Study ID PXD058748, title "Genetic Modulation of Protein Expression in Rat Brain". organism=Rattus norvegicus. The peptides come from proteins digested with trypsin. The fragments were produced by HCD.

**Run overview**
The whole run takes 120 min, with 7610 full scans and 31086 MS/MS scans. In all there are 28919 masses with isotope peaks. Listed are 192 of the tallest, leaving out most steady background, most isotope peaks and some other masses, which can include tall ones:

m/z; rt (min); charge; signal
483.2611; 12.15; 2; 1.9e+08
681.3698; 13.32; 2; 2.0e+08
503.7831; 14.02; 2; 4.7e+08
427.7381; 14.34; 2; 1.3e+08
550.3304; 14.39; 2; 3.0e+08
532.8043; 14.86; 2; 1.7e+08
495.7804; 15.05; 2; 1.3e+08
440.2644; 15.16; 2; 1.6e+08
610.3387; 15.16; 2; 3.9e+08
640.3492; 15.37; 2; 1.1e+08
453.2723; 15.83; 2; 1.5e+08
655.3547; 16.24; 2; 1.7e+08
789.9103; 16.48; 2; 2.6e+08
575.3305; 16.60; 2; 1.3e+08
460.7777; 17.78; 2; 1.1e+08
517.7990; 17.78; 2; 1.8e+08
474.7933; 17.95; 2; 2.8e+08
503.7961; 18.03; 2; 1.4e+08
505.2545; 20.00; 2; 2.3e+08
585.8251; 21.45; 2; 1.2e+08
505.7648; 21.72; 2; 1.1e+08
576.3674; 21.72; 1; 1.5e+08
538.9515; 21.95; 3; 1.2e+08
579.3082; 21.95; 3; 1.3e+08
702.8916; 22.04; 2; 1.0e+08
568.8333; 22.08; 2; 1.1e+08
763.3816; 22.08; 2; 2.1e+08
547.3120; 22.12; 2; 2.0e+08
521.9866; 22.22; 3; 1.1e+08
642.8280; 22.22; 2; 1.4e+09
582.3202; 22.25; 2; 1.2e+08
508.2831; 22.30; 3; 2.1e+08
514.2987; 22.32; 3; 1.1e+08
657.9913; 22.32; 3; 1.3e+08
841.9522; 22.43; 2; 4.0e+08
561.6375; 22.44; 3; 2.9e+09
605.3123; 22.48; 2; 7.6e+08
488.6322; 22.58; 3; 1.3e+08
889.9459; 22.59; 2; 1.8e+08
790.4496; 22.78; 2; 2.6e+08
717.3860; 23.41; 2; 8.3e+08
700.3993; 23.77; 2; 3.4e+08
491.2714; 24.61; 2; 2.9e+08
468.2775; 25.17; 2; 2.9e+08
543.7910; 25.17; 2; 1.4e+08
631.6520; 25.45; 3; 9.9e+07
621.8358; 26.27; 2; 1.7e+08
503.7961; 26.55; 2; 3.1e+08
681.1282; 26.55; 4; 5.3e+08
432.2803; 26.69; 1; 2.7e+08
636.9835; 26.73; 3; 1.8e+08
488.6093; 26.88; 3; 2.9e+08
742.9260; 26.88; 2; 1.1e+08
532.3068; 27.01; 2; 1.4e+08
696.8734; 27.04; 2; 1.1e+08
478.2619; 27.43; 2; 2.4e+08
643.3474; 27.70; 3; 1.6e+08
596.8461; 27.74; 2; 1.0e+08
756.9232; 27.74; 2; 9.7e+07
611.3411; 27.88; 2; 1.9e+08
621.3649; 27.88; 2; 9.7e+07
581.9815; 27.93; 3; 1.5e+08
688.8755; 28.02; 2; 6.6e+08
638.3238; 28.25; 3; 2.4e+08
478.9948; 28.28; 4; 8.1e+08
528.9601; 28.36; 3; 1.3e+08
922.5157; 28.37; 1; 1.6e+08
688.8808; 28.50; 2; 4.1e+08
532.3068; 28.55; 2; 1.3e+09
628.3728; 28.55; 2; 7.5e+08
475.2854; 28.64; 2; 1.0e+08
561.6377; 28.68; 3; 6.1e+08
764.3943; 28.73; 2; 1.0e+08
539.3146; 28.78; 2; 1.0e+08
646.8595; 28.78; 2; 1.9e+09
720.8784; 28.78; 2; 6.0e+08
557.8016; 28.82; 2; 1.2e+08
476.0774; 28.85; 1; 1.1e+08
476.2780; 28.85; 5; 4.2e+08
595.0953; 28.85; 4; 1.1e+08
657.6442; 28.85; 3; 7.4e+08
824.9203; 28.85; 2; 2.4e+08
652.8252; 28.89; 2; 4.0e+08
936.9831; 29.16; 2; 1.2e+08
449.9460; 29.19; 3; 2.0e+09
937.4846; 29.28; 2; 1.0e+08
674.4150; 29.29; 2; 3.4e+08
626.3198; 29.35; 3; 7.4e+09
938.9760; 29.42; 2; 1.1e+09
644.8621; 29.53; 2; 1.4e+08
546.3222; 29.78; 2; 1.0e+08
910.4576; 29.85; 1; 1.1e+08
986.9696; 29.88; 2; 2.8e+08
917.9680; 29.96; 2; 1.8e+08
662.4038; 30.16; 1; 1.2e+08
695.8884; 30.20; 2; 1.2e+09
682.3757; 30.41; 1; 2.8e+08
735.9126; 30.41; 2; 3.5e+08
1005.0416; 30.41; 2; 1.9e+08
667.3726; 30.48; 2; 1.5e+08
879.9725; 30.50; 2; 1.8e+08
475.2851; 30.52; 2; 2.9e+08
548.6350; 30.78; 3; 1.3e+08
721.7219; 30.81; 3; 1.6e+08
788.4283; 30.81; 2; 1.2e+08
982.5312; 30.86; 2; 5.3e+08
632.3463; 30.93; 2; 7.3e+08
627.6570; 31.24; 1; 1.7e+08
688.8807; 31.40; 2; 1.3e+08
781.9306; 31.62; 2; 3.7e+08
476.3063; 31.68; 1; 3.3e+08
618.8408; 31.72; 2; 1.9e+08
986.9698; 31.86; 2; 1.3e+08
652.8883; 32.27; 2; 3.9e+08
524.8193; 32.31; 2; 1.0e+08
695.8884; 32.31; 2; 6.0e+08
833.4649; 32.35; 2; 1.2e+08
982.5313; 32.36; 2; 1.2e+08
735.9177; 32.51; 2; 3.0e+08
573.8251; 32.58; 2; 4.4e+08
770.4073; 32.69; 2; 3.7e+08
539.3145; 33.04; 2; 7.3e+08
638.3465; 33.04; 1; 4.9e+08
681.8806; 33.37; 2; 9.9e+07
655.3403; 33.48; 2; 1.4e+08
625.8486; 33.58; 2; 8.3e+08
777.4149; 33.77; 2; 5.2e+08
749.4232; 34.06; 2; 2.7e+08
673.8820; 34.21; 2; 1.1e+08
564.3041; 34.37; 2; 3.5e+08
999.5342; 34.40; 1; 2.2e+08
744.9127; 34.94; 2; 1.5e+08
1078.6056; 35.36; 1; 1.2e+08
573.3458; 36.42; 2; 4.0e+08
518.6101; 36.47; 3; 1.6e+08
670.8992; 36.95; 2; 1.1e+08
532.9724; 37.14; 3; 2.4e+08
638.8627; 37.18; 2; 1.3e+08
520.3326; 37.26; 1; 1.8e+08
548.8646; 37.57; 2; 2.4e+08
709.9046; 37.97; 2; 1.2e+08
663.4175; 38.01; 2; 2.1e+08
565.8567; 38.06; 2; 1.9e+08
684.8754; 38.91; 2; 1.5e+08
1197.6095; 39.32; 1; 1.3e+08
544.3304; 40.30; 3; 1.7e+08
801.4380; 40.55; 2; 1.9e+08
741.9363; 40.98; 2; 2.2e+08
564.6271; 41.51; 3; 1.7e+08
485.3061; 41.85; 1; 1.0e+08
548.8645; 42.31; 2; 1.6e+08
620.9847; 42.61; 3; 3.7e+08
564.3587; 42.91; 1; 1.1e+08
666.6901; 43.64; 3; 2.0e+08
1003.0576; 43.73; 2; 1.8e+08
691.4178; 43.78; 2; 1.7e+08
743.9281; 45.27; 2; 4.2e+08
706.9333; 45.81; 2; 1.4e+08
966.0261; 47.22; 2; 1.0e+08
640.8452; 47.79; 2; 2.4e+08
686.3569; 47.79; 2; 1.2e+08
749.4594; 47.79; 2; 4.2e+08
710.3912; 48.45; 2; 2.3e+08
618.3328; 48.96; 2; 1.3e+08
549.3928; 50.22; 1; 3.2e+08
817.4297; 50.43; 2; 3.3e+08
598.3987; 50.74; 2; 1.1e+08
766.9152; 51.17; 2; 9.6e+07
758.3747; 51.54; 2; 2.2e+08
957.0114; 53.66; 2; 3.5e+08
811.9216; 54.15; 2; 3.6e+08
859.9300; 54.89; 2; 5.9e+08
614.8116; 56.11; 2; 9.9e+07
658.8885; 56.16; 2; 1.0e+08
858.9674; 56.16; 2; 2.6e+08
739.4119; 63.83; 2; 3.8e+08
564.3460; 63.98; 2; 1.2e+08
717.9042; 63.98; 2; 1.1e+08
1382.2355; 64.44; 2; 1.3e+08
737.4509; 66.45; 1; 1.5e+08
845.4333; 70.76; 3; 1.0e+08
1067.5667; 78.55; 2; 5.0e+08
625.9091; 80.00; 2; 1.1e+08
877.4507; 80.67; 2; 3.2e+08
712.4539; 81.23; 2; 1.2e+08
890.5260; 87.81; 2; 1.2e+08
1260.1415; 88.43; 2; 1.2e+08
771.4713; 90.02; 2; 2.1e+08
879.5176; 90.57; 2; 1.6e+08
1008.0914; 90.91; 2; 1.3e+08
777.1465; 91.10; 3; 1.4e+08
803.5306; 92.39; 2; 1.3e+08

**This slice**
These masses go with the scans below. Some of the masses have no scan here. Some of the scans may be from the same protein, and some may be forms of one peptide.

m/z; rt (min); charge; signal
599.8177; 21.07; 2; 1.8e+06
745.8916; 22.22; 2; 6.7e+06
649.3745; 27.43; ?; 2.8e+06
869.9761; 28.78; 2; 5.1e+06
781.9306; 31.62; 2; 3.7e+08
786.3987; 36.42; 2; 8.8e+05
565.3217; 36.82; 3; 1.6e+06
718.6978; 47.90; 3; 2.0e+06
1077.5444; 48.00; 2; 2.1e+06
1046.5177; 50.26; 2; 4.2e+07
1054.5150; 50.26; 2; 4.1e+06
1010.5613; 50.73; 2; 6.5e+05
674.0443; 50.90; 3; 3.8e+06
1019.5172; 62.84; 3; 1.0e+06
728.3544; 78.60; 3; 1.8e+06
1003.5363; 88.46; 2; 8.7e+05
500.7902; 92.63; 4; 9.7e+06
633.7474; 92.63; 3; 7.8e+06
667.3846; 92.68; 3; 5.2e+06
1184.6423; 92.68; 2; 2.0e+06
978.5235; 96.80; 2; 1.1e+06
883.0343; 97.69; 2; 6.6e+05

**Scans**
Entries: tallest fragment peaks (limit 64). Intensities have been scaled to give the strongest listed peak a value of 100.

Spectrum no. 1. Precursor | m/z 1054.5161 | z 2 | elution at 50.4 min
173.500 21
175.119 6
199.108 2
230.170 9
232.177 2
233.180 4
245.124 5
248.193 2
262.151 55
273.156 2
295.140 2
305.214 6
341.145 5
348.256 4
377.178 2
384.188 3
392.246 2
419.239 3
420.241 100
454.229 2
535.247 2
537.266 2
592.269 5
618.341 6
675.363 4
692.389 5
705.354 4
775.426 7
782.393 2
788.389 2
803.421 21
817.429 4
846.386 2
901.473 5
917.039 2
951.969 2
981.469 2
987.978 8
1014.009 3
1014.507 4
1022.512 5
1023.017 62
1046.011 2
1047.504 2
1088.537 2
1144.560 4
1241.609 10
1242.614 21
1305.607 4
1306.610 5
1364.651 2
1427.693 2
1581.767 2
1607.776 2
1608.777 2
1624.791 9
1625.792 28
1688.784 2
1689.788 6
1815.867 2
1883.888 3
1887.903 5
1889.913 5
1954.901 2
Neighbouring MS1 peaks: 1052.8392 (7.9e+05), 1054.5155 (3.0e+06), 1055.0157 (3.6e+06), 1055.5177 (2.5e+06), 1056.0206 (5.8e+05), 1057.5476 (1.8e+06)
Best hit: [TMTpro]-DPTGQPGGELM[Oxidation]LGGTDSR (confidence 99%)
Fragment annotation:
175.119	y1
199.108	int(PT)
245.124	y2-17
262.151	y2
305.214	tag ion
341.145	int(PGGE)
377.178	y3
384.188	int(PTGQ)
392.246	a1
420.241	b1
454.229	int(PGGEL)
535.247	y5
592.269	y6
618.341	b3
675.363	b4
705.354	y7
775.426	a5
788.389	y8-64
803.421	b5
901.473	y9-64
1022.512	precursor-64(2+)
1046.011	precursor-17(2+)
1144.560	y12-64
1241.609	y13-64
1305.607	y13
1306.610	y13 iso1
1624.791	y17-64
1688.784	y17

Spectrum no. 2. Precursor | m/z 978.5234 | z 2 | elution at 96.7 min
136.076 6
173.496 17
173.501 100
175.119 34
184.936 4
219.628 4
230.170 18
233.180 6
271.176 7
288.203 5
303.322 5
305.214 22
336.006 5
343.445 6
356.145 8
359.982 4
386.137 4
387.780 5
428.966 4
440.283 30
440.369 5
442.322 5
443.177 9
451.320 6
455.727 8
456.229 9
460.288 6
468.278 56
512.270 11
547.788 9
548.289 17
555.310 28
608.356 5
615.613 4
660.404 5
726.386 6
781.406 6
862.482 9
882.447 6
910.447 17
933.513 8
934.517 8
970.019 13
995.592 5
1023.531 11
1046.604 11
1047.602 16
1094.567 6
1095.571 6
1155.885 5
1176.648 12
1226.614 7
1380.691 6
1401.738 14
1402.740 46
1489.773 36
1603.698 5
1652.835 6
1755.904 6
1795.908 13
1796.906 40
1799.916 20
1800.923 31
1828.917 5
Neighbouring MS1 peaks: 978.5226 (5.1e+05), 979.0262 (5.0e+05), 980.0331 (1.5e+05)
Best hit: [TMTpro]-YSPEEIAMATVTALR (confidence 99%)
Fragment annotation:
136.076	imm. Y
175.119	y1
271.176	y2-17
288.203	y2
305.214	tag ion
356.145	int(PEE)
440.283	a1
443.177	int(SPEE)
460.288	y4
468.278	b1
555.310	b2
660.404	y6
781.406	b4
862.482	y8
882.447	a5
910.447	b5
933.513	y9
934.517	y9 iso1
970.019	precursor-17(2+)
1023.531	b6
1046.604	y10
1094.567	b7
1095.571	b7 iso1
1401.738	y13

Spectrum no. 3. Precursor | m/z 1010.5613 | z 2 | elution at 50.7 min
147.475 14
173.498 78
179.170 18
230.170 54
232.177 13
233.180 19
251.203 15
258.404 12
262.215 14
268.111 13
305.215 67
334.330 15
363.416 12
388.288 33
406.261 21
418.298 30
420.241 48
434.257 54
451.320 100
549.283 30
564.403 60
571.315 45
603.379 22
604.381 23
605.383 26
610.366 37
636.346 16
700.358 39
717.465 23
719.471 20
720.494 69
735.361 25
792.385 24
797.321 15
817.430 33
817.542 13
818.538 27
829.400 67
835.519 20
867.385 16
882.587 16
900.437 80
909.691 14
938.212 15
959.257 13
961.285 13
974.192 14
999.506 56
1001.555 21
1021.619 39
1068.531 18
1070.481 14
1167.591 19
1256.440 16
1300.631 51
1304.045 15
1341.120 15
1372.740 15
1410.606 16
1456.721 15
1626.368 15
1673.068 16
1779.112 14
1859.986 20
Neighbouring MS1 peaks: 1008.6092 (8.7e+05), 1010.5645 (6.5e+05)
Best hit: [TMTpro]-EHEEAVSVDGVLK[TMTpro] (confidence 99%)
Fragment annotation:
305.215	tag ion
406.261	a1
434.257	b1
451.320	y1
564.403	y2
571.315	b2
700.358	b3
720.494	y4
829.400	b4
835.519	y5
900.437	b5
999.506	b6
1001.555	precursor-18(2+)
1021.619	y7
1068.531	b7-18
1167.591	b8-18
1300.631	b9
1456.721	b11

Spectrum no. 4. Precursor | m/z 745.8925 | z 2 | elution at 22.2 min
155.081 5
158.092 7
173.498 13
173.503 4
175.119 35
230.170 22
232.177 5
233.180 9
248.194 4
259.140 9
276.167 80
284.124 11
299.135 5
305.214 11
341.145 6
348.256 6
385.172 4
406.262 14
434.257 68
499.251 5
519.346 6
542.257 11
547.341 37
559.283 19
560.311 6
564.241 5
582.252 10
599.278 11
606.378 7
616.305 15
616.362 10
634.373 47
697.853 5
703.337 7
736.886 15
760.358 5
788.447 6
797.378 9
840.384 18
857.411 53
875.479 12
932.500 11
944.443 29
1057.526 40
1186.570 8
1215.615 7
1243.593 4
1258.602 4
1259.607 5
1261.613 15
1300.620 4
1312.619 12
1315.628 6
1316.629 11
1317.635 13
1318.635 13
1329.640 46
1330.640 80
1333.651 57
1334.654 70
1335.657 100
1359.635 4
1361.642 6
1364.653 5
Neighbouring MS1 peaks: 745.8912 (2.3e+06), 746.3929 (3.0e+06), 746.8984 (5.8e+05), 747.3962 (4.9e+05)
Best hit: [TMTpro]-ELSPGSGPGETR (confidence 99%)
Fragment annotation:
155.081	int(PG)
158.092	y1-17
175.119	y1
259.140	y2-17
276.167	y2
284.124	int(PGE)
299.135	int(PGSG)
305.214	tag ion
341.145	int(GPGE)
385.172	int(PGET)
406.262	a1
434.257	b1
519.346	a2
542.257	y5-17
547.341	b2
559.283	y5
599.278	y6-17
606.378	a3
616.305	y6
616.362	b3-18
634.373	b3
703.337	y7
736.886	precursor-18(2+)
760.358	y8
788.447	b5
840.384	y9-17
857.411	y9
875.479	b6
932.500	b7
944.443	y10
1057.526	y11
1215.615	b10

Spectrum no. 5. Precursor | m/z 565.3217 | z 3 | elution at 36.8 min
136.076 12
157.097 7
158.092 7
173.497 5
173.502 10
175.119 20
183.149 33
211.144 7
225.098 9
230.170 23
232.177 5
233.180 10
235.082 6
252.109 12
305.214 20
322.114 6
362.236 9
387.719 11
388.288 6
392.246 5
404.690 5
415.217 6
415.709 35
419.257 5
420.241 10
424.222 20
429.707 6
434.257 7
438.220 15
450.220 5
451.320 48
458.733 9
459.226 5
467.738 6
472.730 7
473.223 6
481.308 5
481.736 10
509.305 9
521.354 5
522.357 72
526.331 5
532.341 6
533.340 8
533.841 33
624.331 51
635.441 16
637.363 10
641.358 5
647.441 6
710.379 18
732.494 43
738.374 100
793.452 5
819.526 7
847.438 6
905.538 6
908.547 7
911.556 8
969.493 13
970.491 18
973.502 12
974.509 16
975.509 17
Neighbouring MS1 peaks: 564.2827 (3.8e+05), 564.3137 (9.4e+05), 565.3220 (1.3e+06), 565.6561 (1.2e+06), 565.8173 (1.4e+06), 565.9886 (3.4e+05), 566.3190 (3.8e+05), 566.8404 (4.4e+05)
Best hit: [TMTpro]-GFDNHSPIAK[TMTpro] (confidence 99%)
Fragment annotation:
183.149	int(PI-28)
211.144	int(PI)
225.098	int(HS)
252.109	int(NH)
305.214	tag ion
362.236	b1
429.707	b5-17(2+)
438.220	b5(2+)
451.320	y1
472.730	b6-18(2+)
473.223	b6-17(2+)
481.308	a2
481.736	b6(2+)
509.305	b2
522.357	y2
624.331	b3
635.441	y3
710.379	a4
732.494	y4
738.374	b4
819.526	y5

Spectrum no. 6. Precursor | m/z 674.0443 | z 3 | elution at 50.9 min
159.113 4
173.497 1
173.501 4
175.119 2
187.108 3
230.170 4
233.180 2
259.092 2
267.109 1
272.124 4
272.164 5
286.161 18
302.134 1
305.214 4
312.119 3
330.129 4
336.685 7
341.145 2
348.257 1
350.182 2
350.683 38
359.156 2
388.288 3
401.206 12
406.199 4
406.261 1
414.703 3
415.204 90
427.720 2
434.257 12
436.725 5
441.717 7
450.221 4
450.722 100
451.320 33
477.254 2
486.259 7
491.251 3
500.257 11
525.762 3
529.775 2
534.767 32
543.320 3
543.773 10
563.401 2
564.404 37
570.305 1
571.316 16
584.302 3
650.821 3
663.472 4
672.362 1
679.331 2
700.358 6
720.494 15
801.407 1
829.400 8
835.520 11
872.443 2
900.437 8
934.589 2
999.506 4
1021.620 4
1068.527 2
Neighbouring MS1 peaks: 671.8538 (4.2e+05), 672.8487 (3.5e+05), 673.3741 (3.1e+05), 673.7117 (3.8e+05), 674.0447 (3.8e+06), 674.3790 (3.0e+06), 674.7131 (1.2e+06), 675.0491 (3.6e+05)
Same neutral mass as scan 3, in a different charge state and at about the same time. Shared peaks include scan 3's b4, b5, b6, y1, y2, y4, y5 and y7.
Best hit: [TMTpro]-EHEEAVSVDGVLK[TMTpro] (confidence 99%)
Fragment annotation:
159.113	int(VS-28)
187.108	int(VS)
259.092	int(EE)
267.109	int(HE)
272.124	int(VDG)
286.161	b2(2+)
302.134	int(SVD)
305.214	tag ion
312.119	int(EEA-18)
330.129	int(EEA)
350.683	b3(2+)
359.156	int(SVDG)
406.199	b4-18(2+)
406.261	a1
415.204	b4(2+)
434.257	b1
441.717	b5-18(2+)
450.722	b5(2+)
451.320	y1
491.251	b6-18(2+)
500.257	b6(2+)
534.767	b7-18(2+)
543.320	a2
543.773	b7(2+)
564.404	y2
571.316	b2
584.302	b8-18(2+)
650.821	b9(2+)
663.472	y3
672.362	a3
679.331	b10(2+)
700.358	b3
720.494	y4
801.407	a4
829.400	b4
835.520	y5
872.443	a5
900.437	b5
934.589	y6
999.506	b6
1021.620	y7
1068.527	b7-18

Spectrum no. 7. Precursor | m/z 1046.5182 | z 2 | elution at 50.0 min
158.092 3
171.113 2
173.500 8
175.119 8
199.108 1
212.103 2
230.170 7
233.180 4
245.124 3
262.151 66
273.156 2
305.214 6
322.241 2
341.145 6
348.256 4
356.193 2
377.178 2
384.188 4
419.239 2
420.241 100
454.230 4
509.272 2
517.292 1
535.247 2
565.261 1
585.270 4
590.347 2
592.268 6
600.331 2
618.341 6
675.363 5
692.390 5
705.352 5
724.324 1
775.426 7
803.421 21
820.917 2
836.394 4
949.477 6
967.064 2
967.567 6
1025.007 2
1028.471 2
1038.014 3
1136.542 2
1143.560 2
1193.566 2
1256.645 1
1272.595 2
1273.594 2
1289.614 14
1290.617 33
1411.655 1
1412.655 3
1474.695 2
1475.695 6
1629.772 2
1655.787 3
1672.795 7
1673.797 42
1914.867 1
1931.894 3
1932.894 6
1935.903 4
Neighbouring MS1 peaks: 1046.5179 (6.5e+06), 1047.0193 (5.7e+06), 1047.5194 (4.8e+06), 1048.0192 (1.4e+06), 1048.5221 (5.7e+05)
Relative to scan 1, the neutral mass is about 16.00 Da lighter. The peaks in common include that scan's b4, b5, y1, y2, y3, y5, y6 and y7. Moved by the same mass: that scan's y13 to 1289.614, y17 to 1672.795.
Best hit: [TMTpro]-DPTGQPGGELMLGGTDSR (confidence 99%)
Fragment annotation:
158.092	y1-17
171.113	int(LG)
175.119	y1
199.108	int(PT)
212.103	int(PGG)
245.124	y2-17
262.151	y2
305.214	tag ion
341.145	int(PGGE)
377.178	y3
384.188	int(PTGQ)
420.241	b1
454.230	int(PGGEL)
517.292	b2
535.247	y5
585.270	int(PGGELM)
590.347	a3
592.268	y6
600.331	b3-18
618.341	b3
675.363	b4
705.352	y7
775.426	a5
803.421	b5
836.394	y8
949.477	y9
1038.014	precursor-17(2+)
1143.560	b9
1256.645	b10
1272.595	y13-17
1273.594	y13-17 iso1
1289.614	y13
1474.695	y15
1672.795	y17

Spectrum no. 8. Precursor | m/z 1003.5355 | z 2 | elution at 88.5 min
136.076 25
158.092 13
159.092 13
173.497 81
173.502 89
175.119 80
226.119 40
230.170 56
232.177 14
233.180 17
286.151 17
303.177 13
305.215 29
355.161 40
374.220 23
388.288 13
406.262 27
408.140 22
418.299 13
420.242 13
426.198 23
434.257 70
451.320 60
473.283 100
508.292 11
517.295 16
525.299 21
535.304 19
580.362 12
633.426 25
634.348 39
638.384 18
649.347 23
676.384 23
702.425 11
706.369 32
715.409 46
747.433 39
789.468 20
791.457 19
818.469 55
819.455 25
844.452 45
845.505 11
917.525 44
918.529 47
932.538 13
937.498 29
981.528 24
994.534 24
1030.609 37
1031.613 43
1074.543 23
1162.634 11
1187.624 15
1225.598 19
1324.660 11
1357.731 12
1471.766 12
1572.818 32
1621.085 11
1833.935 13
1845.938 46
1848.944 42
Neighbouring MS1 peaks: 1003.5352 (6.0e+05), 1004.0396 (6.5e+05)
Best hit: [TMTpro]-ETNGLLTEELEGLQR (confidence 99%)
Fragment annotation:
158.092	y1-17
175.119	y1
286.151	y2-17
303.177	y2
305.215	tag ion
406.262	a1
434.257	b1
473.283	y4
517.295	b2-18
535.304	b2
649.347	b3
706.369	b4
715.409	y6
791.457	a5
819.455	b5
844.452	y7
932.538	b6
994.534	precursor-18(2+)
1074.543	y9
1162.634	b8
1187.624	y10
1357.731	y12
1471.766	y13
1572.818	y14

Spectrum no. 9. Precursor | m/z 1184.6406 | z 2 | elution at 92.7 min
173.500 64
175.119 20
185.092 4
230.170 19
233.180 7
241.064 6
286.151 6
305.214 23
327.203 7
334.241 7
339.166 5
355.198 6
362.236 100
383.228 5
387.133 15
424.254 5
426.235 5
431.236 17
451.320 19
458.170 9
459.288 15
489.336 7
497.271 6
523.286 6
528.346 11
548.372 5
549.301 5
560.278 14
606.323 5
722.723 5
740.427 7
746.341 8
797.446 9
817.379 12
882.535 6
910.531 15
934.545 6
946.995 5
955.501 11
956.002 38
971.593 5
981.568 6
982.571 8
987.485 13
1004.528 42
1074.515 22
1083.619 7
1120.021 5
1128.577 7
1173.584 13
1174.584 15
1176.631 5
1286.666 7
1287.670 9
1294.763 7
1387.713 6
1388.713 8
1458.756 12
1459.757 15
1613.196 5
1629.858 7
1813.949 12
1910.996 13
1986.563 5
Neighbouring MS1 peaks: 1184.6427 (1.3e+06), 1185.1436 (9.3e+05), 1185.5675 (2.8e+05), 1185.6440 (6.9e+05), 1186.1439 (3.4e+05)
Best hit: [TMTpro]-GPPPSGIATLVSGIAGEEQQR (confidence 99%)
Fragment annotation:
175.119	y1
185.092	int(PS)
286.151	y2-17
305.214	tag ion
334.241	a1
339.166	int(PPSG)
355.198	int(PSGI)
362.236	b1
426.235	int(PSGIA)
431.236	y3
459.288	b2
523.286	int(PPSGIA)
528.346	a3
549.301	int(PPPSGI)
560.278	y4
740.427	b5
746.341	y6
797.446	b6
817.379	y7
882.535	a7
910.531	b7
946.995	y19-17(2+)
955.501	y19(2+)
981.568	b8
987.485	y9
1074.515	y10
1173.584	y11
1174.584	y11 iso1
1286.666	y12
1287.670	y12 iso1
1294.763	b11
1387.713	y13
1388.713	y13 iso1
1458.756	y14
1459.757	y14 iso1

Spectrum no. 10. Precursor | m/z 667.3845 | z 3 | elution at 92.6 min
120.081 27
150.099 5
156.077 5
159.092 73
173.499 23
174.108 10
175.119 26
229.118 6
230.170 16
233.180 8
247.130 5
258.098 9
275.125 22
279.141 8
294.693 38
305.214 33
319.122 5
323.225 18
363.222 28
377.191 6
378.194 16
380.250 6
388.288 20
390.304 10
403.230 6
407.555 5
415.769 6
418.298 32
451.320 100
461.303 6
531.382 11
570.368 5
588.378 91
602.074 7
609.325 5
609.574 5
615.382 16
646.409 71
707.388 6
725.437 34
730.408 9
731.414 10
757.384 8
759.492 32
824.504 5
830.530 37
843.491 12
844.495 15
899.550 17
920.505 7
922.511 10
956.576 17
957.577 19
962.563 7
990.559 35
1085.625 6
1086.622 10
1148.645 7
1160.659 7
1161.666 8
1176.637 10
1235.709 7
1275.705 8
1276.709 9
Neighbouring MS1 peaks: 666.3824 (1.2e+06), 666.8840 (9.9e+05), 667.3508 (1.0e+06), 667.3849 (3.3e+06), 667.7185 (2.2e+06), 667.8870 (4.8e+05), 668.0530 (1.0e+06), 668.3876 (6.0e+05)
Best hit: [TMTpro]-LLDIAC[Carbamidomethyl]WVHHK[TMTpro] (confidence 99%)
Fragment annotation:
159.092	imm. W
229.118	int(LD)
247.130	int(HH-28)
275.125	int(HH)
294.693	y2(2+)
305.214	tag ion
363.222	y3(2+)
390.304	a1
418.298	b1
451.320	y1
531.382	b2
570.368	y2-18
588.378	y2
646.409	b3
725.437	y3
759.492	b4
824.504	y4
830.530	b5
962.563	a6
990.559	b6
1148.645	a7
1176.637	b7
1275.705	b8
1276.709	b8 iso1

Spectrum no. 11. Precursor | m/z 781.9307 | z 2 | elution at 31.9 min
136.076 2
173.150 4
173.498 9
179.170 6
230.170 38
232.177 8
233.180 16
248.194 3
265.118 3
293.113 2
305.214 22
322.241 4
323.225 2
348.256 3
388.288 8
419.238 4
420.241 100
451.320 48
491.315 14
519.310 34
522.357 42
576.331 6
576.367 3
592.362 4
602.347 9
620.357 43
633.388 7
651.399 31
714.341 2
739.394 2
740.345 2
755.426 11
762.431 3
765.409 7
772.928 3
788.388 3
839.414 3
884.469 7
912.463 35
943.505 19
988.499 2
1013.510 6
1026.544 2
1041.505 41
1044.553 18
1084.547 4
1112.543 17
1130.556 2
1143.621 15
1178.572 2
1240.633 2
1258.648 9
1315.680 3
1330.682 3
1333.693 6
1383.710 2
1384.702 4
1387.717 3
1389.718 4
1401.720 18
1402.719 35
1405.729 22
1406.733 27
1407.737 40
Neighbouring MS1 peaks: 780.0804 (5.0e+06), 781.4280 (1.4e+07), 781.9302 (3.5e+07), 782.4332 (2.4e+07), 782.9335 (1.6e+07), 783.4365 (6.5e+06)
Best hit: [TMTpro]-DVTYEEAK[TMTpro] (confidence 99%)
Fragment annotation:
136.076	imm. Y
265.118	int(TY)
293.113	int(YE)
305.214	tag ion
420.241	b1
451.320	y1
491.315	a2
519.310	b2
522.357	y2
592.362	a3
602.347	b3-18
620.357	b3
633.388	y3-18
651.399	y3
762.431	y4-18
765.409	b4-18
772.928	precursor-18(2+)
884.469	a5
912.463	b5
943.505	y5
1013.510	a6
1026.544	y6-18
1041.505	b6
1044.553	y6
1084.547	a7
1112.543	b7
1143.621	y7

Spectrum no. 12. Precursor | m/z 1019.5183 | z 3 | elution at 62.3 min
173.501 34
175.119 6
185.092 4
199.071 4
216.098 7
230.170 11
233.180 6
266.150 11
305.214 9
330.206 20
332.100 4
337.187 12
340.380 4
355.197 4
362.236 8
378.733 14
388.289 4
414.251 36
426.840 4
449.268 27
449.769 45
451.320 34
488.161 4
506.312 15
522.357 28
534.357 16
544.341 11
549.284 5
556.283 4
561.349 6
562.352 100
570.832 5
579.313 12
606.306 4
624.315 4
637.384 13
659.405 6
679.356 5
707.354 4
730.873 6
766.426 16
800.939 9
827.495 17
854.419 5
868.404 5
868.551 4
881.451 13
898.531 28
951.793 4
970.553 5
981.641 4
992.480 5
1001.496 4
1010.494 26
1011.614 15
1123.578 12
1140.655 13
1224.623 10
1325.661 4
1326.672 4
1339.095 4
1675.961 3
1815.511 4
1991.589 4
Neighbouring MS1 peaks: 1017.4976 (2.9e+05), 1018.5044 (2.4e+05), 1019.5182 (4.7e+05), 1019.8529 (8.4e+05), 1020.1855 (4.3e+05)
Best hit: [TMTpro]-GSLPPAALESSDSTNTTIEDEDAK[TMTpro] (confidence 99%)
Fragment annotation:
216.098	int(TN)
266.150	int(PPA)
305.214	tag ion
337.187	int(PPAA)
362.236	b1
449.268	b2
451.320	y1
522.357	y2
534.357	a3
544.341	b3-18
562.352	b3
579.313	int(PPAALE)
637.384	y3
659.405	b4
766.426	y4
827.495	b6
881.451	y5
898.531	b7
992.480	y6-18
1010.494	y6
1011.614	b8
1123.578	y7
1140.655	b9
1224.623	y8

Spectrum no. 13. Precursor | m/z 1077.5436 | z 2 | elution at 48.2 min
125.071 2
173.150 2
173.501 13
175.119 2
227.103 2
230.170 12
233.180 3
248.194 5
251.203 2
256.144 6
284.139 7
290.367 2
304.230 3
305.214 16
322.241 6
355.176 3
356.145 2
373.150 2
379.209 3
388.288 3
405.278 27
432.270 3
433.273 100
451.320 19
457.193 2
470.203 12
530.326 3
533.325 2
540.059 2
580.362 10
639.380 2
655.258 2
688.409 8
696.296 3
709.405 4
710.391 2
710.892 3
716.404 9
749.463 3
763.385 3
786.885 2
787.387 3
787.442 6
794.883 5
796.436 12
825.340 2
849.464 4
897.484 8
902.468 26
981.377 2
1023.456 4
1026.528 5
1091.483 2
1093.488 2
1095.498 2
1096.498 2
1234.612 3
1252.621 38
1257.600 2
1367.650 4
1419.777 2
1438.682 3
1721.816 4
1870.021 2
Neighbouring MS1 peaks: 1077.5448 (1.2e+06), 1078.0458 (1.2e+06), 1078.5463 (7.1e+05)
Best hit: [TMTpro]-QPWADPEETSEEK[TMTpro] (confidence 99%)
Fragment annotation:
227.103	int(PE)
256.144	int(PW-28)
284.139	int(PW)
305.214	tag ion
355.176	int(PWA)
356.145	int(PEE)
373.150	int(WAD)
405.278	a1
433.273	b1
451.320	y1
457.193	int(PEET)
470.203	int(PWAD)
530.326	b2
580.362	y2
688.409	a3
696.296	int(PWADPE)
709.405	y3
716.404	b3
787.442	b4
796.436	y4
897.484	y5
902.468	b5
1026.528	y6
1234.612	y8-18
1252.621	y8
1257.600	b8
1367.650	y9
1438.682	y10
1721.816	y12

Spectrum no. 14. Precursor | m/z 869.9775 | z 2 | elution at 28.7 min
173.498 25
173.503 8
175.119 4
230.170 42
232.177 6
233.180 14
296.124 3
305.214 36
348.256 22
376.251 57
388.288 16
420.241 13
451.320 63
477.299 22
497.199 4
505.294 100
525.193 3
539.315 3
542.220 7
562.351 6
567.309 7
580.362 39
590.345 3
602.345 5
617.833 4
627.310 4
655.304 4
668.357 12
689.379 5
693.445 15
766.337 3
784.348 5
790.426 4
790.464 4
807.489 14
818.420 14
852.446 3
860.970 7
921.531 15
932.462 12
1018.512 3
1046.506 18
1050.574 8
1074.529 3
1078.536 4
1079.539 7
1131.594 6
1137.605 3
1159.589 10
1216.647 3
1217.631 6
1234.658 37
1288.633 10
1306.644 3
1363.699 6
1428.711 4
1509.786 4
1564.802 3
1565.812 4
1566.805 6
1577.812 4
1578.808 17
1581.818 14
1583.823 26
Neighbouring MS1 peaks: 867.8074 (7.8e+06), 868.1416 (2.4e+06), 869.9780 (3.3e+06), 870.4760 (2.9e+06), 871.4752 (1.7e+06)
Best hit: [TMTpro]-AEPSENNLEK[TMTpro] (confidence 99%)
Fragment annotation:
305.214	tag ion
348.256	a1
376.251	b1
451.320	y1
477.299	a2
505.294	b2
542.220	int(PSENN)
562.351	y2-18
580.362	y2
602.345	b3
617.833	y8(2+)
655.304	int(PSENNL)
689.379	b4
693.445	y3
790.426	a5
790.464	y4-17
807.489	y4
818.420	b5
860.970	precursor-18(2+)
921.531	y5
932.462	b6
1018.512	a7
1046.506	b7
1050.574	y6
1131.594	a8
1137.605	y7
1159.589	b8
1216.647	y8-18
1217.631	y8-17
1234.658	y8
1288.633	b9
1363.699	y9

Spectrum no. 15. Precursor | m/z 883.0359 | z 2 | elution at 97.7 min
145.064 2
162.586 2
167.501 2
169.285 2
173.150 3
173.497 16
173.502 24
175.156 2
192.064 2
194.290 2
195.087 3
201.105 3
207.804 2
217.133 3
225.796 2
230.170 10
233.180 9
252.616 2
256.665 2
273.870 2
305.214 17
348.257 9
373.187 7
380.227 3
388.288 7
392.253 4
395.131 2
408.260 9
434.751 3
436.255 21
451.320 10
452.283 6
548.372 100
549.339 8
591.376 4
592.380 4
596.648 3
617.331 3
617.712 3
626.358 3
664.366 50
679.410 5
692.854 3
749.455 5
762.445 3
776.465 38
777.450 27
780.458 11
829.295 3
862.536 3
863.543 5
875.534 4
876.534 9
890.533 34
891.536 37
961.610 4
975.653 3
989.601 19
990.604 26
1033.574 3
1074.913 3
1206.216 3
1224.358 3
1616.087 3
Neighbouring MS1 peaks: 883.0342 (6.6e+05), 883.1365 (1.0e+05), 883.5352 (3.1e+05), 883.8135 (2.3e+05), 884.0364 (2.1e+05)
Best hit: [TMTpro]-MLDLLVPMPK[TMTpro] (confidence 99%)
Fragment annotation:
305.214	tag ion
408.260	a1
436.255	b1
451.320	y1
548.372	y2
549.339	b2
664.366	b3
679.410	y3
749.455	a4
776.465	y4
777.450	b4
862.536	a5
875.534	y5
890.533	b5
891.536	b5 iso1
961.610	a6
989.601	b6

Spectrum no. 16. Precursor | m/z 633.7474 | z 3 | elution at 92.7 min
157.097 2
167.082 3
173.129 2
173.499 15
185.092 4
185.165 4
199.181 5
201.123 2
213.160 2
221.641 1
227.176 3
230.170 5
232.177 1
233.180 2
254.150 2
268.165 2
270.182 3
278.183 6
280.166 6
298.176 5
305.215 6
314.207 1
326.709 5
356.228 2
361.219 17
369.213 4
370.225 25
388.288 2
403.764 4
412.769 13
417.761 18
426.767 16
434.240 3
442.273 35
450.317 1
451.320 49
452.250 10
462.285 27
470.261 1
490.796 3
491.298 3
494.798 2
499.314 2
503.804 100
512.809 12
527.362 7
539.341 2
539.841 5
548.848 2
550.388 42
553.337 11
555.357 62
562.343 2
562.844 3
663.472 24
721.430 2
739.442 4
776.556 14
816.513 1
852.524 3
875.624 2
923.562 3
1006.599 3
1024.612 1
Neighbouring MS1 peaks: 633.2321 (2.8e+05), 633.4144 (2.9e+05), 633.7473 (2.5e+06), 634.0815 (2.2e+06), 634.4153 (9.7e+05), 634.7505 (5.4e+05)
Best hit: [TMTpro]-HIPSLATVILVK[TMTpro] (confidence 99%)
Fragment annotation:
157.097	int(PS-28)
167.082	int(PS-18)
173.129	int(SL-28)
185.092	int(PS)
185.165	int(VI-28)
199.181	int(IL-28)
201.123	int(SL)
213.160	int(VI)
221.641	b1(2+)
227.176	int(IL)
278.183	b2(2+)
280.166	int(IPS-18)
298.176	int(IPS)
305.215	tag ion
314.207	int(TVI)
326.709	b3(2+)
361.219	b4-18(2+)
369.213	int(PSLA)
370.225	b4(2+)
417.761	b5-18(2+)
426.767	b5(2+)
442.273	b1
451.320	y1
462.285	b6(2+)
470.261	int(PSLAT)
503.804	b7-18(2+)
512.809	b7(2+)
527.362	a2
550.388	y2
553.337	b8-18(2+)
555.357	b2
562.343	b8(2+)
562.844	b8(2+) iso1
663.472	y3
721.430	b4-18
739.442	b4
776.556	y4
852.524	b5
875.624	y5
923.562	b6
1006.599	b7-18
1024.612	b7

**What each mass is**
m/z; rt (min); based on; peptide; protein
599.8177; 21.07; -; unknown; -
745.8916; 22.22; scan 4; [TMTpro]-ELSPGSGPGETR; Epb41l2
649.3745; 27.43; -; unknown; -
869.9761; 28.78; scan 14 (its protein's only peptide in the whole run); [TMTpro]-AEPSENNLEK[TMTpro]; Aqp9 (rests on one peptide)
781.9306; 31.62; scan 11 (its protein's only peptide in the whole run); [TMTpro]-DVTYEEAK[TMTpro]; Rab14 (rests on one peptide)
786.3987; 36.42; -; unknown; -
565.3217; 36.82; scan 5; [TMTpro]-GFDNHSPIAK[TMTpro]; Cntn2
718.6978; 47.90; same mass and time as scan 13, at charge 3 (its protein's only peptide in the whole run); [TMTpro]-QPWADPEETSEEK[TMTpro]; Slc17a6 (rests on one peptide)
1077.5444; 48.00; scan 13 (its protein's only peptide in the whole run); [TMTpro]-QPWADPEETSEEK[TMTpro]; Slc17a6 (rests on one peptide)
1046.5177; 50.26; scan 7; [TMTpro]-DPTGQPGGELMLGGTDSR; Ctsd
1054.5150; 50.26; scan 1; [TMTpro]-DPTGQPGGELM[Oxidation]LGGTDSR; Ctsd
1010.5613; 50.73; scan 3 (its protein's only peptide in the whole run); [TMTpro]-EHEEAVSVDGVLK[TMTpro]; Mtap (rests on one peptide)
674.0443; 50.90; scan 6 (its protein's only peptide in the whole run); [TMTpro]-EHEEAVSVDGVLK[TMTpro]; Mtap (rests on one peptide)
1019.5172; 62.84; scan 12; [TMTpro]-GSLPPAALESSDSTNTTIEDEDAK[TMTpro]; a variant or close relative of Camk2b
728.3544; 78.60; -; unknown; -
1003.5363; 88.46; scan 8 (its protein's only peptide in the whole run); [TMTpro]-ETNGLLTEELEGLQR; Mad1l1 (rests on one peptide)
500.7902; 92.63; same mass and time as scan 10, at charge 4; [TMTpro]-LLDIAC[Carbamidomethyl]WVHHK[TMTpro]; Ctsd
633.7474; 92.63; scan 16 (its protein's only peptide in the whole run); [TMTpro]-HIPSLATVILVK[TMTpro]; Camkk2 (rests on one peptide)
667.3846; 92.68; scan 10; [TMTpro]-LLDIAC[Carbamidomethyl]WVHHK[TMTpro]; Ctsd
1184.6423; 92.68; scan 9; [TMTpro]-GPPPSGIATLVSGIAGEEQQR; Dctn1
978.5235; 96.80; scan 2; [TMTpro]-YSPEEIAMATVTALR; Aldoc
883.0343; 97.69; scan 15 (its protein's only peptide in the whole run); [TMTpro]-MLDLLVPMPK[TMTpro]; Cacna1e (rests on one peptide)

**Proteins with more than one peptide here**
- Scans 1, 7 and 10: 2 peptides of Cathepsin D (Ctsd, P24268). These scans cover residues 112-122 and 231-248 of its 407 residues.